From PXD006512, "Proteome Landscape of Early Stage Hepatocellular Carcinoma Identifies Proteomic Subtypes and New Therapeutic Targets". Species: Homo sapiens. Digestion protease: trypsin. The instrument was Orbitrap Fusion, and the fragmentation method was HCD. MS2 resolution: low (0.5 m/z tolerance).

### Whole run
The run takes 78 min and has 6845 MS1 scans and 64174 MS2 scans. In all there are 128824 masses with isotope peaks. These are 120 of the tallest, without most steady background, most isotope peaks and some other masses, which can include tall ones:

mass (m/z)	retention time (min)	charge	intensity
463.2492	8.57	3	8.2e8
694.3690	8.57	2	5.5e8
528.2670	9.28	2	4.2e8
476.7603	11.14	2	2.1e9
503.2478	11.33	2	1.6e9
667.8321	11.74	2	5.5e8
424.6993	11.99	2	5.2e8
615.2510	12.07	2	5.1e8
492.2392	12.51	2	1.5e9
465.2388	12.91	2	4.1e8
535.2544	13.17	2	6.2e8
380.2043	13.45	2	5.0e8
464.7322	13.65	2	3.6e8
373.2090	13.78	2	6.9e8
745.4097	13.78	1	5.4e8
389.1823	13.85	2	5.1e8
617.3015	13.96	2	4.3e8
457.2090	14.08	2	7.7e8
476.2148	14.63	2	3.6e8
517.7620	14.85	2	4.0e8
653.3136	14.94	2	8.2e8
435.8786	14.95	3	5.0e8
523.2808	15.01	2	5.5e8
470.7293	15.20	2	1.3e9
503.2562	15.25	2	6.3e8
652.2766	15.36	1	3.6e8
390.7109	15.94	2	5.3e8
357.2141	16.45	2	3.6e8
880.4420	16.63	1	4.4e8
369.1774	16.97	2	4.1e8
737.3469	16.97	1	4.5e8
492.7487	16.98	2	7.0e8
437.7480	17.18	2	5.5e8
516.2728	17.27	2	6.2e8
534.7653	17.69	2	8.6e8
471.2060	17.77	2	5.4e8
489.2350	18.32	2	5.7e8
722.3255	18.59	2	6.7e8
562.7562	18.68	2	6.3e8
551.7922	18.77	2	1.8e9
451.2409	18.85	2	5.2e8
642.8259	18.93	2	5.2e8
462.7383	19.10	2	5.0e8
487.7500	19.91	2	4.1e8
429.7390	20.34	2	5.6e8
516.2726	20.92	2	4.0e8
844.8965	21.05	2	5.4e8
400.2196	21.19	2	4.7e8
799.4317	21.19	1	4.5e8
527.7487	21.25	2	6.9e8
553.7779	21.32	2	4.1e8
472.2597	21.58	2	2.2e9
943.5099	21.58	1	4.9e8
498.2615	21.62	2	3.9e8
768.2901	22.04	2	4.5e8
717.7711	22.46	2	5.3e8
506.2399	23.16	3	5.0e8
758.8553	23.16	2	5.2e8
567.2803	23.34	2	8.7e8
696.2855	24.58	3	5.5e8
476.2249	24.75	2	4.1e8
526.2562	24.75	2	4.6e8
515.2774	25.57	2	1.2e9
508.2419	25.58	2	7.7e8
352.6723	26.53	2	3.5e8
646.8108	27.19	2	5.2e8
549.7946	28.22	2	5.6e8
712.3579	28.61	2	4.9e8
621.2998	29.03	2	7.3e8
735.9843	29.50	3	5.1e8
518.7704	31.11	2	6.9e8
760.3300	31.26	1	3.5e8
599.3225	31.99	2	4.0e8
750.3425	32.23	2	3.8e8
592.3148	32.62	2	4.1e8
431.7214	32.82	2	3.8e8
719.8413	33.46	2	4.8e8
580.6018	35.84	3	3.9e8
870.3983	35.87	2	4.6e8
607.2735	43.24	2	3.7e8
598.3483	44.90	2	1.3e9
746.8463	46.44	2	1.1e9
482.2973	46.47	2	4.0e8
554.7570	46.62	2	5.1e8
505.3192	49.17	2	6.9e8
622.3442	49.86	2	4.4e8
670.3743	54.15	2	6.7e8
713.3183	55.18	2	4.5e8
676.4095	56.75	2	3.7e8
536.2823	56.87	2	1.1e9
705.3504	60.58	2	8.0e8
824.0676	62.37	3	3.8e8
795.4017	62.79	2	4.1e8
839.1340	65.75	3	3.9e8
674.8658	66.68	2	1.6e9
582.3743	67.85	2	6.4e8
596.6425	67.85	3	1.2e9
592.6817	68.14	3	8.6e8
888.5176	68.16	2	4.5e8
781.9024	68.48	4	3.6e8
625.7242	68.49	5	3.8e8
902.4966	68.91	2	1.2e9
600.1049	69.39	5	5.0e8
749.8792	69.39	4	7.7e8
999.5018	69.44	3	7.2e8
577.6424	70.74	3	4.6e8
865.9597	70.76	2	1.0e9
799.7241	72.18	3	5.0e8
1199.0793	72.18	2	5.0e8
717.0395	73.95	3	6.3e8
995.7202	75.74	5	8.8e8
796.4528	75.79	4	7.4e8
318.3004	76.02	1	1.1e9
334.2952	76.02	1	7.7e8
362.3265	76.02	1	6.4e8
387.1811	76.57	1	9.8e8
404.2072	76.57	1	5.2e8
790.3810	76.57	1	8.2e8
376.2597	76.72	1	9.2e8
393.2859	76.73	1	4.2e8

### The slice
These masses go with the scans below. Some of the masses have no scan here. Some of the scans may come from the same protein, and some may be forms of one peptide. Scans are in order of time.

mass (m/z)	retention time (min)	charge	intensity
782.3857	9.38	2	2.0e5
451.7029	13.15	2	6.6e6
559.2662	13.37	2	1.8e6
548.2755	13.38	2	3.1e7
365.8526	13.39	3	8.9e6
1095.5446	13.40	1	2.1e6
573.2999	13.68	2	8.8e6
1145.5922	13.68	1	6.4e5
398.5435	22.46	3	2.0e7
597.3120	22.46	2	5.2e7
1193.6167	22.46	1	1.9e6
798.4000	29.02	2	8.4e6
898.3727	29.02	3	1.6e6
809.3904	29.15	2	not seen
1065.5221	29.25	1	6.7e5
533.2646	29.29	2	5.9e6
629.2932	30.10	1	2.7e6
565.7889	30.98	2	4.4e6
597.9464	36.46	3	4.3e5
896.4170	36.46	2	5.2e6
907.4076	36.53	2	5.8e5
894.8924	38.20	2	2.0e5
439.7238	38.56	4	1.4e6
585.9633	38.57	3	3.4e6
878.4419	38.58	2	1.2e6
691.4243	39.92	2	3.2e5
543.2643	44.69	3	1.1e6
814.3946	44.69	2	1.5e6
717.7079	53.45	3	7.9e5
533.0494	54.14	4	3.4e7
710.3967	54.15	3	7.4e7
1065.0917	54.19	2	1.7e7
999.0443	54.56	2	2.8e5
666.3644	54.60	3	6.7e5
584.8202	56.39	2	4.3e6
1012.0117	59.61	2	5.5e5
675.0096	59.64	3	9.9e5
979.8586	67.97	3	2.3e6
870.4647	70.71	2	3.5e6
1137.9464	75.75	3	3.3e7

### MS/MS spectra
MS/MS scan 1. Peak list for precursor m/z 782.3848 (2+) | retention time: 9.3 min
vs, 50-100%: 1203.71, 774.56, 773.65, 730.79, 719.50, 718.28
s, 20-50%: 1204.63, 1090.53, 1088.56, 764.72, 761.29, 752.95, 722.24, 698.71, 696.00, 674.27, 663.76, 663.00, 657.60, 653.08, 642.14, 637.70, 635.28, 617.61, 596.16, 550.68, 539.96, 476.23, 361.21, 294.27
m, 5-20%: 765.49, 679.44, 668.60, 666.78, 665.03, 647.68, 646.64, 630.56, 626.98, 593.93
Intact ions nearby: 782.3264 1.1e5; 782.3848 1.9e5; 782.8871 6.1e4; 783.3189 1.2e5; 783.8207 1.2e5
Rank 1: VGHANRPLQDDEGR
How sure: leaning, 75%
Other candidates: none of these (doubtful, 25%)
From: U5 small nuclear ribonucleoprotein 200 kDa helicase (SNRNP200, O75643), if the peptide is right
Fragment ions: 773.65 [parent-H2O²⁺] | 1203.71 [b11] | 361.21 [y3] | 635.28 [b6] | 1204.63 [b11 M+1] | 476.23 [y4] | 1088.56 [b10] | 294.27 [b3] | 626.98 [y11-H2O²⁺]

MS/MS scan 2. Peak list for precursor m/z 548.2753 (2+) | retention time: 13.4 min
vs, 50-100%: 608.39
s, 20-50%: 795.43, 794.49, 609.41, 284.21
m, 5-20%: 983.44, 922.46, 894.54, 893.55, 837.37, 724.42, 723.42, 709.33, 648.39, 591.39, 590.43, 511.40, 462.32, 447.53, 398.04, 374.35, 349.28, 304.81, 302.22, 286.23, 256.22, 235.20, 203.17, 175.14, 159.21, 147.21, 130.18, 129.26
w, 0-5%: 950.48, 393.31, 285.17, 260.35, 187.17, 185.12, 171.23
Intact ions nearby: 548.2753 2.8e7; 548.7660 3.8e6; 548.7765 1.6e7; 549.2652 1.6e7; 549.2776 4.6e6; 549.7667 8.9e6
Rank 1: DSVADPHNLK
How sure: confident, 99%
From: Oxaloacetate tautomerase FAHD2A, mitochondrial (FAHD2A, Q96GK7) (or a close relative)
Fragment ions: 608.39 [y5] | 794.49 [y7] | 609.41 [y5 M+1] | 284.21 [b3-H2O] | 795.43 [y7 M+1] | 203.17 [b2] | 723.42 [y6] | 175.14 [a2] | 304.81 [y5²⁺] | 511.40 [y4] | 374.35 [y3] | 302.22 [b3] | 147.21 [y1] | 893.55 [y8] | 724.42 [y6 M+1] | 447.53 [y8²⁺] | 130.18 [y1-NH3] | 591.39 [y5-NH3] | 590.43 [y5-H2O] | 129.26 [y1-H2O] | 260.35 [y2] | 185.12 [b2-H2O]

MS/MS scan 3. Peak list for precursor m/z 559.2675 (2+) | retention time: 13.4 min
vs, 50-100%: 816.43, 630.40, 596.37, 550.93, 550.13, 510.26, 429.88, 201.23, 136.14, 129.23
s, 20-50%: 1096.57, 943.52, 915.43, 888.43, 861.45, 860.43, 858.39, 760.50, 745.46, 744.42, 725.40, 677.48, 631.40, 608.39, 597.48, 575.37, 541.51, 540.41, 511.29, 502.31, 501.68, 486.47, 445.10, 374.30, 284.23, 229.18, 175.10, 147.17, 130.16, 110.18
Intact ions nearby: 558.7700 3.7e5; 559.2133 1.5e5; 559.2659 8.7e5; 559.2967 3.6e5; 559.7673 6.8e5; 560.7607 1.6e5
Compared with scan 2, this peptide measures about 21.98 Da heavier. Recurring here: that scan's y1, y3 and y5. Shifted by that mass: scan 2's y6 to 745.46, y7 to 816.43, y8 to 915.43.
Rank 1: DSVADPHNLK plus a sodium ion in place of a proton (+21.982 Da), site not determined
How sure: fairly confident, 90%
From: Oxaloacetate tautomerase FAHD2A, mitochondrial (FAHD2A, Q96GK7) (or a close relative)
Fragment ions: 429.88 [b8²⁺] | 510.26 [b5] | 550.13 [parent-H2O²⁺] | 129.23 [y1-H2O] | 816.43 [y7] | 175.10 [a2] | 147.17 [y1] | 915.43 [y8] | 608.39 [y5] | 858.39 [b8] | 486.47 [b9²⁺] | 745.46 [y6] | 744.42 [b7] | 110.18 [imm. H] | 374.30 [y3] | 284.23 [b3-H2O] | 943.52 [a9] | 501.68 [y9²⁺]

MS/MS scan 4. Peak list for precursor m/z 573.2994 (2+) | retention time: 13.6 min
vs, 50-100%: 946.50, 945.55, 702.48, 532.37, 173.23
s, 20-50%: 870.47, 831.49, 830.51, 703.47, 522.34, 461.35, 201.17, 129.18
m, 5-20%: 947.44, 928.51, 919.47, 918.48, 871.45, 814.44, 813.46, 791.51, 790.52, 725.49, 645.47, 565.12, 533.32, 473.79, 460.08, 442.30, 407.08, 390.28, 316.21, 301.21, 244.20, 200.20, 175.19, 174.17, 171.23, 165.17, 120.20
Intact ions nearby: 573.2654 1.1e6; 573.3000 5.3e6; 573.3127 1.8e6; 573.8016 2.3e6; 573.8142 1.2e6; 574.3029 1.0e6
Rank 1: TVDQGIAASQR
How sure: confident, 99%
From: Glucokinase regulatory protein (GCKR, Q14397)
Fragment ions: 173.23 [a2] | 945.55 [y9] | 702.48 [y7] | 532.37 [y5] | 201.17 [b2] | 703.47 [y7 M+1] | 830.51 [y8] | 461.35 [y4] | 533.32 [y5 M+1] | 645.47 [y6] | 813.46 [y8-NH3] | 928.51 [y9-NH3] | 390.28 [y3] | 316.21 [b3] | 175.19 [y1] | 814.44 [y8-NH3 M+1]

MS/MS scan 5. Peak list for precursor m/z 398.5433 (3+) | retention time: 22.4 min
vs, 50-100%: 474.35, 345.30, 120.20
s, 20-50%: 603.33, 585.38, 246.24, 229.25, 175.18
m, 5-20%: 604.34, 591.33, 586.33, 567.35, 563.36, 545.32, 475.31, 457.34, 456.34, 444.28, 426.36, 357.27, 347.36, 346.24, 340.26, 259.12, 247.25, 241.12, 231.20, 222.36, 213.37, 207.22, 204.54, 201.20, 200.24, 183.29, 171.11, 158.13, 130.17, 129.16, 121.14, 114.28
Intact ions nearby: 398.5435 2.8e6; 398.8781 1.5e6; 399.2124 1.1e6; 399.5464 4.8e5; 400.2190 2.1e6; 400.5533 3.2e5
Rank 1: KVESFEEVAR
How sure: confident, 99%
From: D-amino-acid oxidase (DAO, P14920)
Fragment ions: 120.20 [imm. F] | 474.35 [y4] | 345.30 [y3] | 246.24 [y2] | 175.18 [y1] | 603.33 [y5] | 585.38 [y5-H2O] | 444.28 [b4] | 456.34 [y4-H2O] | 475.31 [y4 M+1] | 591.33 [b5] | 426.36 [b4-H2O] | 158.13 [y1-NH3] | 586.33 [y5-H2O M+1] | 604.34 [y5 M+1] | 357.27 [b3] | 200.24 [a2] | 340.26 [b3-NH3]

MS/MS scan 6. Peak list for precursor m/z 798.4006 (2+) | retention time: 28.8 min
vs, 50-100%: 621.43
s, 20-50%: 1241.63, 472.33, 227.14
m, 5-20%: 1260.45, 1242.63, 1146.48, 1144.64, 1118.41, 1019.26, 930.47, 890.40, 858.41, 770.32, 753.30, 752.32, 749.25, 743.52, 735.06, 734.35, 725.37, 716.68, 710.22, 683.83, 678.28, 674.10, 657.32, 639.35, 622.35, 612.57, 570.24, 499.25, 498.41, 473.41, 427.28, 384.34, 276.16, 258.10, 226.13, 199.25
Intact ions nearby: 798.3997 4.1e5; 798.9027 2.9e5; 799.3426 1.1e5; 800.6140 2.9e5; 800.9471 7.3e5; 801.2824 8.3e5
Rank 1: GAPEPGTQDASIPVEK
How sure: confident, 99%
From: NAD-dependent protein deacylase sirtuin-5, mitochondrial (SIRT5, Q9NXA8)
Fragment ions: 621.43 [y12²⁺] | 472.33 [y4] | 1241.63 [y12] | 1242.63 [y12 M+1] | 770.32 [y15²⁺] | 743.52 [y7] | 734.35 [y14²⁺] | 612.57 [y12-H2O²⁺] | 1144.64 [y11] | 858.41 [y8] | 725.37 [y7-H2O or y14-H2O²⁺] | 473.41 [y4 M+1] | 258.10 [y2-H2O] | 276.16 [y2] | 226.13 [b3]

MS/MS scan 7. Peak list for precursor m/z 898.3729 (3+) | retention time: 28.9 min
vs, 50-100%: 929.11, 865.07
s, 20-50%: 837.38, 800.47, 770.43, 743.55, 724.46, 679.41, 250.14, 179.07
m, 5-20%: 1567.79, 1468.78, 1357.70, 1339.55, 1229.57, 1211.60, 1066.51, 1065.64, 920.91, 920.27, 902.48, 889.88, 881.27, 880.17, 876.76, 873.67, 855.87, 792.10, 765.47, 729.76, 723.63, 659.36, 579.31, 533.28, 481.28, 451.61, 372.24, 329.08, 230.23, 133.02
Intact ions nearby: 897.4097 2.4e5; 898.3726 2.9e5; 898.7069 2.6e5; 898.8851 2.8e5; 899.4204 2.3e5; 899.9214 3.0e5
Rank 1: AAEAHVDAHYYEQNEQPTGTC(+57.02)AAC(+57.02)
How sure: confident, 99%
From: Adenosine kinase (ADK, P55263)
Fragment ions: 929.11 [b16²⁺] | 865.07 [b15²⁺] | 179.07 [y1] | 743.55 [b13²⁺] | 837.38 [y8] | 250.14 [y2] | 800.47 [b14²⁺] | 679.41 [b12²⁺] | 855.87 [b15-H2O²⁺] | 902.48 [b9] | 1065.64 [b10] | 481.28 [y4] | 1211.60 [y21²⁺] | 1357.70 [b12] | 765.47 [b8] | 1339.55 [b12-H2O] | 579.31 [b6] | 533.28 [b10²⁺] | 1066.51 [b10 M+1]

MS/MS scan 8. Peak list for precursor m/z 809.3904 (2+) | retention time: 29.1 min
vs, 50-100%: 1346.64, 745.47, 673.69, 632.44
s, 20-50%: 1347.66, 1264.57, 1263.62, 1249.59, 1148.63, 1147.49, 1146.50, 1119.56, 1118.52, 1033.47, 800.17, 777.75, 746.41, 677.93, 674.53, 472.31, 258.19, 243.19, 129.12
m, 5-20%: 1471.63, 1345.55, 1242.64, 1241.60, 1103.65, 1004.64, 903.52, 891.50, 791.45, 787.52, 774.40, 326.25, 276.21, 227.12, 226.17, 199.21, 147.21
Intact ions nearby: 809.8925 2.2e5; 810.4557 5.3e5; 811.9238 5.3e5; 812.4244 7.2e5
Against scan 6, the neutral mass is about 21.98 Da heavier. The peaks in common include that scan's b3, y2, y4 and y12. Shifted by that mass, divided by the ion's charge: that scan's y14²⁺ to 745.47.
Rank 1: GAPEPGTQDASIPVEK with a sodium ion in place of a proton (+21.982 Da); the site is not settled
How sure: fairly confident, 90%
From: NAD-dependent protein deacylase sirtuin-5, mitochondrial (SIRT5, Q9NXA8)
Fragment ions: 745.47 [y14²⁺] | 632.44 [b7] | 1146.50 [b12] | 1118.52 [a12] | 472.31 [y4] | 1147.49 [b12 M+1] | 1033.47 [b11] | 258.19 [y2-H2O] | 129.12 [b2] | 276.21 [y2] | 147.21 [y1] | 1471.63 [b15] | 226.17 [b3] | 1241.60 [y12]

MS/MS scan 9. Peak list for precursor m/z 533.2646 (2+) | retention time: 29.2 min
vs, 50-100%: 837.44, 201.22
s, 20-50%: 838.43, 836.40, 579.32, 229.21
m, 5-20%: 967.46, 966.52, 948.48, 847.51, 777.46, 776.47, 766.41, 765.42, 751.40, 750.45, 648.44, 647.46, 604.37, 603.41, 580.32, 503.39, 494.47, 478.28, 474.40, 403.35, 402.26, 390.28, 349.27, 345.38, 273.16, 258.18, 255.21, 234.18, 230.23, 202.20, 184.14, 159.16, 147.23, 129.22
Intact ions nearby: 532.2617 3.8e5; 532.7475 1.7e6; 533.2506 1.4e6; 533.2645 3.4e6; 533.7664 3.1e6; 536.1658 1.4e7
Against scan 5, the neutral mass is about 128.09 Da lighter. The peaks in common include that scan's y3, y4 and y5. Moved by the same mass: scan 5's b3 to 229.21 (b2 here).
Rank 1: VESFEEVAR
How sure: confident, 99%
From: D-amino-acid oxidase (DAO, P14920)
Fragment ions: 201.22 [a2] | 837.44 [y7] | 838.43 [y7 M+1] | 229.21 [b2] | 966.52 [y8] | 603.41 [y5] | 967.46 [y8 M+1] | 750.45 [y6] | 474.40 [y4] | 604.37 [y5 M+1] | 948.48 [y8-H2O] | 751.40 [y6 M+1] | 345.38 [y3]

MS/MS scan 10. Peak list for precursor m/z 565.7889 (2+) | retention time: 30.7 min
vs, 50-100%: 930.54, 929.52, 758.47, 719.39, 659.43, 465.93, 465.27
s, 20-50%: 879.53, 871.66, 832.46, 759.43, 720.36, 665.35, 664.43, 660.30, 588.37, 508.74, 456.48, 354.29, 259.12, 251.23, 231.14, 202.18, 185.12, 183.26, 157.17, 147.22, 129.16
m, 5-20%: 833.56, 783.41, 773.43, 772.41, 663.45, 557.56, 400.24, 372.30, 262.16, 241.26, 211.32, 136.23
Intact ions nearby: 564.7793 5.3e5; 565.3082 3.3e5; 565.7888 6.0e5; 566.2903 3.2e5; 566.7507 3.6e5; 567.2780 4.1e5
Rank 1: SNPLTQDLDK
How sure: confident, 99%
From: Glucokinase regulatory protein (GCKR, Q14397)
Fragment ions: 719.39 [y6] | 929.52 [y8] | 930.54 [y8 M+1] | 465.27 [y8²⁺] | 832.46 [y7] | 202.18 [b2] | 720.36 [y6 M+1] | 147.22 [y1] | 185.12 [b2-NH3] | 129.16 [y1-H2O] | 833.56 [y7 M+1] | 262.16 [y2]

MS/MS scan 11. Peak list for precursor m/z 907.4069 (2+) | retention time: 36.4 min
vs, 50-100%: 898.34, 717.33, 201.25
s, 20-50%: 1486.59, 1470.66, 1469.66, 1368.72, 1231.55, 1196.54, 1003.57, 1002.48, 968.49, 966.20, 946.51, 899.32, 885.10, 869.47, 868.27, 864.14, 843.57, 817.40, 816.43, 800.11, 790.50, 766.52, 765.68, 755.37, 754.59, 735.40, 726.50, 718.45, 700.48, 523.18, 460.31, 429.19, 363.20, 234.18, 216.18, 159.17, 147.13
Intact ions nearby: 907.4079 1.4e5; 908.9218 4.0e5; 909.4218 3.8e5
Rank 1: SQETGDLDVGGLQETDK with a sodium ion in place of a proton (+21.982 Da) (unlocalised)
How sure: fairly confident, 90%
From: Fibulin-1 (FBLN1, P23142)
Fragment ions: 898.34 [parent-H2O²⁺] | 216.18 [b2] | 869.47 [y8] | 363.20 [y3] | 1470.66 [y14 M+1] | 968.49 [y9] | 800.11 [y15²⁺] | 755.37 [y6] | 1469.66 [y14] | 1368.72 [y13] | 429.19 [b4-NH3] | 735.40 [y14²⁺] | 1196.54 [y11] | 1002.48 [b10] | 864.14 [y16²⁺] | 147.13 [y1] | 726.50 [y14-H2O²⁺]

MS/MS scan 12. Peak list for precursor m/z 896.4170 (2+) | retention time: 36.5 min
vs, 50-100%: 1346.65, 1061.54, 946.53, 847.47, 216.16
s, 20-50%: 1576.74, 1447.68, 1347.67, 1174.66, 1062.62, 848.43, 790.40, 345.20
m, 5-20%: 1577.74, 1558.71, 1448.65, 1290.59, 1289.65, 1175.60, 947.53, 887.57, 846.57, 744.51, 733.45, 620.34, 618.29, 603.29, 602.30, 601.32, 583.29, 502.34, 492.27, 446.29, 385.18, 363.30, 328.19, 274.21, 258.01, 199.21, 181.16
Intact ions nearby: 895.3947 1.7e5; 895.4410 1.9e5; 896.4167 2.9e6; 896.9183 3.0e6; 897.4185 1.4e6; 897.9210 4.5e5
Compared with scan 11, the neutral mass is about 21.98 Da lighter. Shared peaks include that scan's b2 and y3. Moved by the same mass: scan 11's y6 to 733.45, y8 to 847.47, y9 to 946.53, y11 to 1174.66, y13 to 1346.65.
Rank 1: SQETGDLDVGGLQETDK
How sure: confident, 99%
From: Fibulin-1 (FBLN1, P23142)
Fragment ions: 847.47 [y8] | 1061.54 [y10] | 216.16 [b2] | 946.53 [y9] | 1346.65 [y13] | 1447.68 [y14] | 1174.66 [y11] | 848.43 [y8 M+1] | 345.20 [b3] | 790.40 [y7] | 1347.67 [y13 M+1] | 1576.74 [y15] | 1062.62 [y10 M+1] | 1289.65 [y12] | 1448.65 [y14 M+1] | 620.34 [y5] | 947.53 [y9 M+1] | 363.30 [y3] | 1175.60 [y11 M+1] | 492.27 [y4] | 733.45 [y6] | 328.19 [b3-NH3] | 602.30 [y5-H2O] | 1577.74 [y15 M+1] | 601.32 [b6-NH3] | 1558.71 [y15-H2O] | 1290.59 [y12 M+1] | 846.57 [b8] | 887.57 [parent-H2O²⁺] | 199.21 [b2-NH3] | 446.29 [b4] | 618.29 [b6]

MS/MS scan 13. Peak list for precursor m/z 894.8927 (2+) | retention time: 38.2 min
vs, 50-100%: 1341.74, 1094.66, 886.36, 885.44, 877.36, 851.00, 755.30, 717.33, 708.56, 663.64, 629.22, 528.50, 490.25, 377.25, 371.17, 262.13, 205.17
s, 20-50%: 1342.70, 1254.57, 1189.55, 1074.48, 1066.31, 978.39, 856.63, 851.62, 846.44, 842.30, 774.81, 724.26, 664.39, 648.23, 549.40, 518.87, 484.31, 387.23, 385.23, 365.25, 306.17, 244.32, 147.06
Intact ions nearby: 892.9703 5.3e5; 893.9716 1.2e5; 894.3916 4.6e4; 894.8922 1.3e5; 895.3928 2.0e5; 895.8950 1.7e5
Rank 1: M(+15.99)GTAASC(+57.02)YDVQVIDDK
How sure: confident, 99%
From: Acyl-coenzyme A synthetase ACSM2B, mitochondrial (ACSM2B, Q68CK6)
Fragment ions: 717.33 [y6] | 1341.74 [y11] | 205.17 [b2] | 886.36 [parent-H2O²⁺] | 262.13 [y2] | 490.25 [y4] | 1094.66 [y9] | 377.25 [y3 or b4] | 1342.70 [y11 M+1] | 1254.57 [y10] | 147.06 [y1] | 306.17 [b3]

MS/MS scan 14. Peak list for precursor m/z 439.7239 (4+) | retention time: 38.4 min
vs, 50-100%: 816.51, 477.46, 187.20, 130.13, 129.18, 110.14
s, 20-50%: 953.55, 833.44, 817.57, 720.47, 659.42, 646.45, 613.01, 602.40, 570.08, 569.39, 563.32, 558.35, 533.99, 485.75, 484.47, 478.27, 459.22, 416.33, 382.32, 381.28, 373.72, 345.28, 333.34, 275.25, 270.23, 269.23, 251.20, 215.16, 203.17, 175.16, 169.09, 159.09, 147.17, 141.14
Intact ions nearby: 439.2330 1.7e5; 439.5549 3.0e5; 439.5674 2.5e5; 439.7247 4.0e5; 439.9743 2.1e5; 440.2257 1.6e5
Rank 1: EGTEDSALHGIEELKK
How sure: confident, 99%
From: Glucokinase regulatory protein (GCKR, Q14397)
Fragment ions: 477.46 [y8²⁺] | 187.20 [b2] | 129.18 [y1-H2O] | 816.51 [y7] | 110.14 [imm. H] | 569.39 [y10²⁺] | 159.09 [a2] | 147.17 [y1] | 169.09 [b2-H2O] | 533.99 [y9²⁺] | 613.01 [y11²⁺] | 817.57 [y7 M+1] | 275.25 [y2] | 646.45 [y5] | 953.55 [y8]

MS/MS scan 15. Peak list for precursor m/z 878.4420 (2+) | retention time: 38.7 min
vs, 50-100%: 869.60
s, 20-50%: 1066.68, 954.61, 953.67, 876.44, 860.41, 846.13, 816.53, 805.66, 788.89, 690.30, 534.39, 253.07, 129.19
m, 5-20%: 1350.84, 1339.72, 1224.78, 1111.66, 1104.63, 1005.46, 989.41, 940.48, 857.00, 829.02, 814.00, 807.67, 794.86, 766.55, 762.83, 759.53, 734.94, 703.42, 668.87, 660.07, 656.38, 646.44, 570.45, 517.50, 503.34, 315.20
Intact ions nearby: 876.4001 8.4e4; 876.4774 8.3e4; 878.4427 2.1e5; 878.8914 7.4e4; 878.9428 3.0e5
The same neutral mass as scan 14, at another charge and at about the same time. Shared peaks include scan 14's y5, y7 and y8.
Rank 1: EGTEDSALHGIEELKK
How sure: confident, 99%
From: Glucokinase regulatory protein (GCKR, Q14397)
Fragment ions: 869.60 [parent-H2O²⁺] | 953.67 [y8] | 816.53 [y7] | 129.19 [y1-H2O] | 690.30 [b7] | 954.61 [y8 M+1] | 1066.68 [y9] | 759.53 [y6] | 1224.78 [y11] | 734.94 [y13²⁺] | 814.00 [y15²⁺] | 1339.72 [y12] | 940.48 [b9] | 646.44 [y5] | 517.50 [y4]

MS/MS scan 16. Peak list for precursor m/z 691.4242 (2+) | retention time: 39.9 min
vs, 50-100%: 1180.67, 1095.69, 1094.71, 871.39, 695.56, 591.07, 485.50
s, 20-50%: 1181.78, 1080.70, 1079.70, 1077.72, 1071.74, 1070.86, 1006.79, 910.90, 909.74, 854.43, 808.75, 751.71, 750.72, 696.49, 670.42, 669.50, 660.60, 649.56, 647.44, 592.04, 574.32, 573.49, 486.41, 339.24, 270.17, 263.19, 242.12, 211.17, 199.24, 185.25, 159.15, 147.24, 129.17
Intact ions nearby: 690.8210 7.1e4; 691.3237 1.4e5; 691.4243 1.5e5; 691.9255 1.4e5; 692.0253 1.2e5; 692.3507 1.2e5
Rank 1: STVGQTLPIPLKK
How sure: confident, 99%
From: Glucokinase regulatory protein (GCKR, Q14397)
Fragment ions: 1094.71 [y10] | 695.56 [y6] | 485.50 [y4] | 1095.69 [y10 M+1] | 909.74 [y8] | 270.17 [b3-H2O] | 808.75 [y7] | 670.42 [b7-NH3] | 669.50 [b7-H2O] | 696.49 [y6 M+1] | 129.17 [y1-H2O] | 574.32 [b6] | 147.24 [y1] | 1077.72 [y10-NH3] | 486.41 [y4 M+1] | 910.90 [y8 M+1]

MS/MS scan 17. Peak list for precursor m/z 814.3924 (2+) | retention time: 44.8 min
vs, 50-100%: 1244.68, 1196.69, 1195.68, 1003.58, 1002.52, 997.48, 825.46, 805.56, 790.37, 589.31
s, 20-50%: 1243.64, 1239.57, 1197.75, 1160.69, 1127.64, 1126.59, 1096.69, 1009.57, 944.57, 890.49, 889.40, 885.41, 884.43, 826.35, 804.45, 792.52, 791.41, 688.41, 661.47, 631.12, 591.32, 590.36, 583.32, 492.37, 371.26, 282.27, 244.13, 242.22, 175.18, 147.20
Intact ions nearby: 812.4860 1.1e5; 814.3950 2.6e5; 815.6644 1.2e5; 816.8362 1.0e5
Relative to scan 14, the neutral mass is about 128.10 Da lighter. The peaks in common include scan 14's y1. Shifted by that mass: that scan's y7 to 688.41 (y6 here), y8 to 825.46 (y7 here).
Rank 1: EGTEDSALHGIEELK
How sure: confident, 99%
From: Glucokinase regulatory protein (GCKR, Q14397)
Fragment ions: 805.56 [parent-H2O²⁺] | 997.48 [b10] | 825.46 [y7] | 242.22 [y2-H2O] | 688.41 [y6] | 1009.57 [y9] | 1239.57 [b12] | 1096.69 [y10] | 631.12 [y5] | 147.20 [y1] | 826.35 [y7 M+1]

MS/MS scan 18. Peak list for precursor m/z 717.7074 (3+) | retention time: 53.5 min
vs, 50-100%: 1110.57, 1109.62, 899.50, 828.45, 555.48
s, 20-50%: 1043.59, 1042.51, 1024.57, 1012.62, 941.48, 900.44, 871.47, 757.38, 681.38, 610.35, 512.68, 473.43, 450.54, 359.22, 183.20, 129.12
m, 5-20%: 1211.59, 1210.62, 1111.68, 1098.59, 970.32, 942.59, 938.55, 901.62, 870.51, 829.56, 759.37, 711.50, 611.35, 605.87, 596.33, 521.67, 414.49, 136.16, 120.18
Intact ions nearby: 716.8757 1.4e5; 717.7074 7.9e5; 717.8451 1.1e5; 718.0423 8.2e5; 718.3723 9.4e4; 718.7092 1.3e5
Rank 1: KWQAQDLATPLAFAHNPSR
How sure: confident, 99%
From: NAD-dependent protein deacylase sirtuin-5, mitochondrial (SIRT5, Q9NXA8)
Fragment ions: 1109.62 [y10] | 899.50 [y8] | 828.45 [y7] | 555.48 [y10²⁺] | 1110.57 [y10 M+1] | 681.38 [y6] | 1042.51 [b9] | 610.35 [y5] | 941.48 [b8] | 359.22 [y3] | 757.38 [b6] | 1024.57 [b9-H2O] | 1043.59 [b9 M+1] | 900.44 [y8 M+1] | 450.54 [y8²⁺] | 473.43 [y4] | 120.18 [imm. F] | 605.87 [y11²⁺] | 521.67 [b9²⁺] | 829.56 [y7 M+1] | 1210.62 [y11] | 942.59 [b8 M+1] | 611.35 [y5 M+1] | 870.51 [b7] | 1211.59 [y11 M+1]

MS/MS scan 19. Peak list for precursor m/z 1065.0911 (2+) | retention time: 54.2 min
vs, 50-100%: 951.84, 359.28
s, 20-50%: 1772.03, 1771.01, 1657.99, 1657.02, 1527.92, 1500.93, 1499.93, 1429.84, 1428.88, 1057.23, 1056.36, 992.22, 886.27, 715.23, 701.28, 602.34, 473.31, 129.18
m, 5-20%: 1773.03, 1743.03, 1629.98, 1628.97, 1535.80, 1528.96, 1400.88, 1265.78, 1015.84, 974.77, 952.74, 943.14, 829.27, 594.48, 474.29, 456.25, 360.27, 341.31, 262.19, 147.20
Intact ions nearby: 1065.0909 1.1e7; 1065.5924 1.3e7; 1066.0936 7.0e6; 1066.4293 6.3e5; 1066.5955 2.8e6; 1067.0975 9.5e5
Rank 1: VKPIRPIGIFSGYVENPDK
How sure: confident, 99%
From: Acyl-coenzyme A synthetase ACSM2B, mitochondrial (ACSM2B, Q68CK6)
Fragment ions: 359.28 [y3] | 951.84 [y17²⁺] | 1771.01 [b16] | 1772.03 [b16 M+1] | 1657.02 [b15] | 1056.36 [parent-H2O²⁺] | 473.31 [y4] | 129.18 [y1-H2O] | 1657.99 [b15 M+1] | 1527.92 [b14] | 1499.93 [a14] | 602.34 [y5] | 715.23 [b13²⁺] | 886.27 [b16²⁺] | 1428.88 [b13] | 992.22 [b18²⁺] | 701.28 [y6] | 594.48 [b5] | 829.27 [b15²⁺] | 456.25 [y4-NH3] | 1528.96 [b14 M+1] | 262.19 [y2] | 1628.97 [a15] | 1400.88 [a13] | 341.31 [y3-H2O] | 1743.03 [a16] | 1265.78 [b12] | 974.77 [b9] | 360.27 [y3 M+1] | 147.20 [y1] | 1535.80 [y14] | 1015.84 [y18²⁺] | 474.29 [y4 M+1]

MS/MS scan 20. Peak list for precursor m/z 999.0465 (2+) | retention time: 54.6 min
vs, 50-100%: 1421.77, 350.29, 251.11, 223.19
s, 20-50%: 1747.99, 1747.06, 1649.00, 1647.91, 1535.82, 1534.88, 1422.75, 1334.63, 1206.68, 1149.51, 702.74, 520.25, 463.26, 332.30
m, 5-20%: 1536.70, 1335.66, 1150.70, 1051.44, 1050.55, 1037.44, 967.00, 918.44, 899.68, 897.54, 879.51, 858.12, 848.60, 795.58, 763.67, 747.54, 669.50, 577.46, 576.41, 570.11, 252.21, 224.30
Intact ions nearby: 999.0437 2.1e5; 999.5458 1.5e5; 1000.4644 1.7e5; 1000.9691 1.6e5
Rank 1: HIVIISGAGVSAESGVPTFR
How sure: confident, 99%
From: NAD-dependent protein deacylase sirtuin-5, mitochondrial (SIRT5, Q9NXA8)
Fragment ions: 1421.77 [y15] | 223.19 [a2] | 251.11 [b2] | 350.29 [b3] | 332.30 [b3-H2O] | 1747.06 [y18] | 1422.75 [y15 M+1] | 1747.99 [y18 M+1] | 1534.88 [y16] | 1535.82 [y16 M+1] | 1647.91 [y17] | 1334.63 [y14] | 463.26 [b4] | 1206.68 [y12] | 520.25 [y4] | 1149.51 [y11] | 1649.00 [y17 M+1] | 1150.70 [y11 M+1] | 1335.66 [y14 M+1] | 576.41 [b5] | 1050.55 [y10] | 848.60 [b9] | 763.67 [y7 or a8]

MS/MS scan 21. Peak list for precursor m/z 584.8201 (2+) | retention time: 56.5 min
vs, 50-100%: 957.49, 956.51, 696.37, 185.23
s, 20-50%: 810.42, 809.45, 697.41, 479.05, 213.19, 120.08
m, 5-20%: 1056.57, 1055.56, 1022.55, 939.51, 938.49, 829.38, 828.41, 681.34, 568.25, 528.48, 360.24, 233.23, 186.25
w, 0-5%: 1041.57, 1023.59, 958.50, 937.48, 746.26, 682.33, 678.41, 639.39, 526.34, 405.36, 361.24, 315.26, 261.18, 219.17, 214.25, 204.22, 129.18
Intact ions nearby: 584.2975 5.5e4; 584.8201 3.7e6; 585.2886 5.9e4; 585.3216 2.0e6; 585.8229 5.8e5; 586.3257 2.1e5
Rank 1: LVFLGLDNAGK + a sodium ion in place of a proton (+21.982 Da) (site open)
How sure: fairly confident, 90%
From: Small COPII coat GTPase SAR1A (SAR1A, Q9NR31) (or a close relative)
Fragment ions: 956.51 [y9] | 957.49 [y9 M+1] | 696.37 [y7] | 185.23 [a2] | 809.45 [y8] | 213.19 [b2] | 810.42 [y8 M+1] | 479.05 [y9²⁺] | 697.41 [y7 M+1] | 120.08 [imm. F] | 360.24 [b3] | 1055.56 [y10] | 528.48 [y10²⁺] | 938.49 [y9-H2O] | 1022.55 [b10] | 405.36 [y8²⁺] | 526.34 [y5] | 204.22 [y2] | 361.24 [b3 M+1] | 937.48 [a9] | 639.39 [y6] | 1023.59 [b10 M+1] | 678.41 [y7-H2O] | 129.18 [y1-H2O]

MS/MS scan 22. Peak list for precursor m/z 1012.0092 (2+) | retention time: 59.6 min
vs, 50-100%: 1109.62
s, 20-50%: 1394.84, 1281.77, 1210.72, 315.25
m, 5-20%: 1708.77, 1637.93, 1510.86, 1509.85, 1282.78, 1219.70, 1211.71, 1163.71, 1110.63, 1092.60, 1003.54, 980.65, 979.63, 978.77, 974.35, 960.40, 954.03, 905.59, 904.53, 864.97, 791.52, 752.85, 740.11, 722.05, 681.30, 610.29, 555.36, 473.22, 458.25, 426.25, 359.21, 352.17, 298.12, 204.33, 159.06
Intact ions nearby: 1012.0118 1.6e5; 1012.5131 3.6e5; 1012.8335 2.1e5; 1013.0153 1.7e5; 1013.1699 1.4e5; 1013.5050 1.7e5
Relative to scan 18, the neutral mass is about 128.10 Da lighter. Shared peaks include that scan's y3, y4, y5, y6, y10, y10²⁺ and y11.
Rank 1: WQAQDLATPLAFAHNPSR
How sure: confident, 99%
From: NAD-dependent protein deacylase sirtuin-5, mitochondrial (SIRT5, Q9NXA8)
Fragment ions: 1109.62 [y10] | 1210.72 [y11] | 1281.77 [y12] | 1394.84 [y13] | 315.25 [b2] | 1110.63 [y10 M+1] | 1211.71 [y11 M+1] | 1509.85 [y14] | 359.21 [y3] | 1510.86 [y14 M+1] | 610.29 [y5] | 681.30 [y6] | 555.36 [y10²⁺] | 1282.78 [y12 M+1] | 1637.93 [y15] | 298.12 [b2-NH3] | 1092.60 [y10-NH3] | 473.22 [y4]

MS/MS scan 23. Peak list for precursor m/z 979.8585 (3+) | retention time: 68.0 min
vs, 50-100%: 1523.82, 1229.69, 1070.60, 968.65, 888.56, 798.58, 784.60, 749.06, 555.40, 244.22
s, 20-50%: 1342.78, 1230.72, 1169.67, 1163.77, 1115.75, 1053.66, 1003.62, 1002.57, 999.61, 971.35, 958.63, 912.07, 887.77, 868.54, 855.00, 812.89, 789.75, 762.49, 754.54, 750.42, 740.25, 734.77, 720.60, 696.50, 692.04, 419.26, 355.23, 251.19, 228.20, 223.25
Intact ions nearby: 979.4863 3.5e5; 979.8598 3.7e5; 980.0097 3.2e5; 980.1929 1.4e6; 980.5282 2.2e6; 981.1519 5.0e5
Rank 1: HLVGPHLGLETGNGGGVINLNAFDPTLPK
How sure: fairly confident, 90%
From: Oxaloacetate tautomerase FAHD2A, mitochondrial (FAHD2A, Q96GK7) (or a close relative)
Fragment ions: 749.06 [b16²⁺] | 555.40 [y5] | 798.58 [b17²⁺] | 1229.69 [y11] | 968.65 [b20²⁺] | 244.22 [y2] | 888.56 [y8] | 1002.57 [y9] | 251.19 [b2] | 1115.75 [y10] | 912.07 [b19²⁺] | 1342.78 [y12] | 1230.72 [y11 M+1] | 1053.66 [b10] | 223.25 [a2] | 720.60 [b15²⁺] | 754.54 [b7] | 692.04 [b14²⁺] | 1003.62 [y9 M+1] | 855.00 [b18²⁺ or y17-H2O²⁺]

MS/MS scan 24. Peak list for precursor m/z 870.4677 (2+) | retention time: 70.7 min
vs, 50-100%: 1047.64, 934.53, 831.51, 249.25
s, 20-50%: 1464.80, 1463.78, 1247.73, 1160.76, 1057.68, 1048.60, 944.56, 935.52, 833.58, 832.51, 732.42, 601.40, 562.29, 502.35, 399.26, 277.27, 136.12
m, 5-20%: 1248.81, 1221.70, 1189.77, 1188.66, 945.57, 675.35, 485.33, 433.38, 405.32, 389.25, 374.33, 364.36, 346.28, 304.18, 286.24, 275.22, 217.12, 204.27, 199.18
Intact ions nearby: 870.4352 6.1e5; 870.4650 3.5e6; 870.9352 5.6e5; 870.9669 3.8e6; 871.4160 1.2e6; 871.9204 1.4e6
Rank 1: LYSESILTTMVQVAGK
How sure: confident, 99%
From: Glucokinase regulatory protein (GCKR, Q14397)
Fragment ions: 934.53 [y9] | 1047.64 [y10] | 249.25 [a2] | 833.58 [y8] | 136.12 [imm. Y] | 935.52 [y9 M+1] | 277.27 [b2] | 1247.73 [y12] | 1160.76 [y11] | 1048.60 [y10 M+1] | 502.35 [y5] | 1463.78 [y14] | 732.42 [y7] | 601.40 [y6] | 562.29 [b5-H2O] | 1464.80 [y14 M+1] | 374.33 [y4] | 275.22 [y3] | 364.36 [b3] | 346.28 [b3-H2O] | 204.27 [y2] | 485.33 [y5-NH3] | 1248.81 [y12 M+1] | 675.35 [b6-H2O]

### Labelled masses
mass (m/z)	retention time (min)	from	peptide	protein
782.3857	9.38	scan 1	VGHANRPLQDDEGR (uncertain)	SNRNP200, if the peptide is right
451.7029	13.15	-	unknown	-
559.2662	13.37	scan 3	DSVADPHNLK and a sodium ion in place of a proton (+21.982 Da), position not fixed by the fragments	FAHD2A (or a close relative)
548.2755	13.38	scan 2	DSVADPHNLK	FAHD2A (or a close relative)
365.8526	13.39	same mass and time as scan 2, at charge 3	DSVADPHNLK	FAHD2A (or a close relative)
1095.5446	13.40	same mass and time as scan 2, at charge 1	DSVADPHNLK	FAHD2A (or a close relative)
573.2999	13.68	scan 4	TVDQGIAASQR	GCKR
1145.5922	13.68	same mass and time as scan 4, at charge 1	TVDQGIAASQR	GCKR
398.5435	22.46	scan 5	KVESFEEVAR	DAO
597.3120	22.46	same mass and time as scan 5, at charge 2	KVESFEEVAR	DAO
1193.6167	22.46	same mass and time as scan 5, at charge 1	KVESFEEVAR	DAO
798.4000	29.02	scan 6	GAPEPGTQDASIPVEK	SIRT5
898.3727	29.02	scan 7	AAEAHVDAHYYEQNEQPTGTC(+57.02)AAC(+57.02)	ADK
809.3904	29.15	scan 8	GAPEPGTQDASIPVEK with a sodium ion in place of a proton (+21.982 Da) (unlocalised)	SIRT5
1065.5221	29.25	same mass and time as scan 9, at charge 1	VESFEEVAR	DAO
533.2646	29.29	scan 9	VESFEEVAR	DAO
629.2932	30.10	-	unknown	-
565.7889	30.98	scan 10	SNPLTQDLDK	GCKR
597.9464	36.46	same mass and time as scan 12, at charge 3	SQETGDLDVGGLQETDK	FBLN1
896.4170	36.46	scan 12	SQETGDLDVGGLQETDK	FBLN1
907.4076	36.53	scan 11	SQETGDLDVGGLQETDK and a sodium ion in place of a proton (+21.982 Da), position not fixed by the fragments	FBLN1
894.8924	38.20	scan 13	M(+15.99)GTAASC(+57.02)YDVQVIDDK	ACSM2B
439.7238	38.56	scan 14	EGTEDSALHGIEELKK	GCKR
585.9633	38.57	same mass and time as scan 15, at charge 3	EGTEDSALHGIEELKK	GCKR
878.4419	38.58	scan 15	EGTEDSALHGIEELKK	GCKR
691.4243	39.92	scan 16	STVGQTLPIPLKK	GCKR
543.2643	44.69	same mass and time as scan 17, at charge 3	EGTEDSALHGIEELK	GCKR
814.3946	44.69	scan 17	EGTEDSALHGIEELK	GCKR
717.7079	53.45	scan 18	KWQAQDLATPLAFAHNPSR	SIRT5
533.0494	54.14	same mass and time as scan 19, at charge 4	VKPIRPIGIFSGYVENPDK	ACSM2B
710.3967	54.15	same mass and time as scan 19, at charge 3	VKPIRPIGIFSGYVENPDK	ACSM2B
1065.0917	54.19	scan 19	VKPIRPIGIFSGYVENPDK	ACSM2B
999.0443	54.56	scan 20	HIVIISGAGVSAESGVPTFR	SIRT5
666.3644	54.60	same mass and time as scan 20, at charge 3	HIVIISGAGVSAESGVPTFR	SIRT5
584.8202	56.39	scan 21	LVFLGLDNAGK + a sodium ion in place of a proton (+21.982 Da) (site open)	SAR1A (or a close relative)
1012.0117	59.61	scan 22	WQAQDLATPLAFAHNPSR	SIRT5
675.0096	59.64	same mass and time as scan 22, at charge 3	WQAQDLATPLAFAHNPSR	SIRT5
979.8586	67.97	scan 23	HLVGPHLGLETGNGGGVINLNAFDPTLPK	FAHD2A (or a close relative)
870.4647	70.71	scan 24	LYSESILTTMVQVAGK	GCKR
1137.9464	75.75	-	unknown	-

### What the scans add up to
- Scans 2, 3 and 23: 2 peptides of Oxaloacetate tautomerase FAHD2A, mitochondrial (FAHD2A, Q96GK7). These scans cover residues 36-64 and 225-234 of its 314 residues. Each could also come from a close relative.
- Scans 4, 10, 14, 15, 16, 17 and 24: 6 peptides of Glucokinase regulatory protein (GCKR, Q14397). These scans cover residues 34-43, 74-89, 150-165, 280-290 and 439-451 of its 625 residues.
- Scans 5 and 9: 2 peptides of D-amino-acid oxidase (DAO, P14920). These scans cover residues 163-172 of its 347 residues.
- Scans 6, 8, 18, 20 and 22: 4 peptides of NAD-dependent protein deacylase sirtuin-5, mitochondrial (SIRT5, Q9NXA8). These scans cover residues 52-71, 79-97 and 188-203 of its 310 residues.
- Scans 13 and 19: 2 peptides of Acyl-coenzyme A synthetase ACSM2B, mitochondrial (ACSM2B, Q68CK6). These scans cover residues 383-398 and 414-432 of its 577 residues.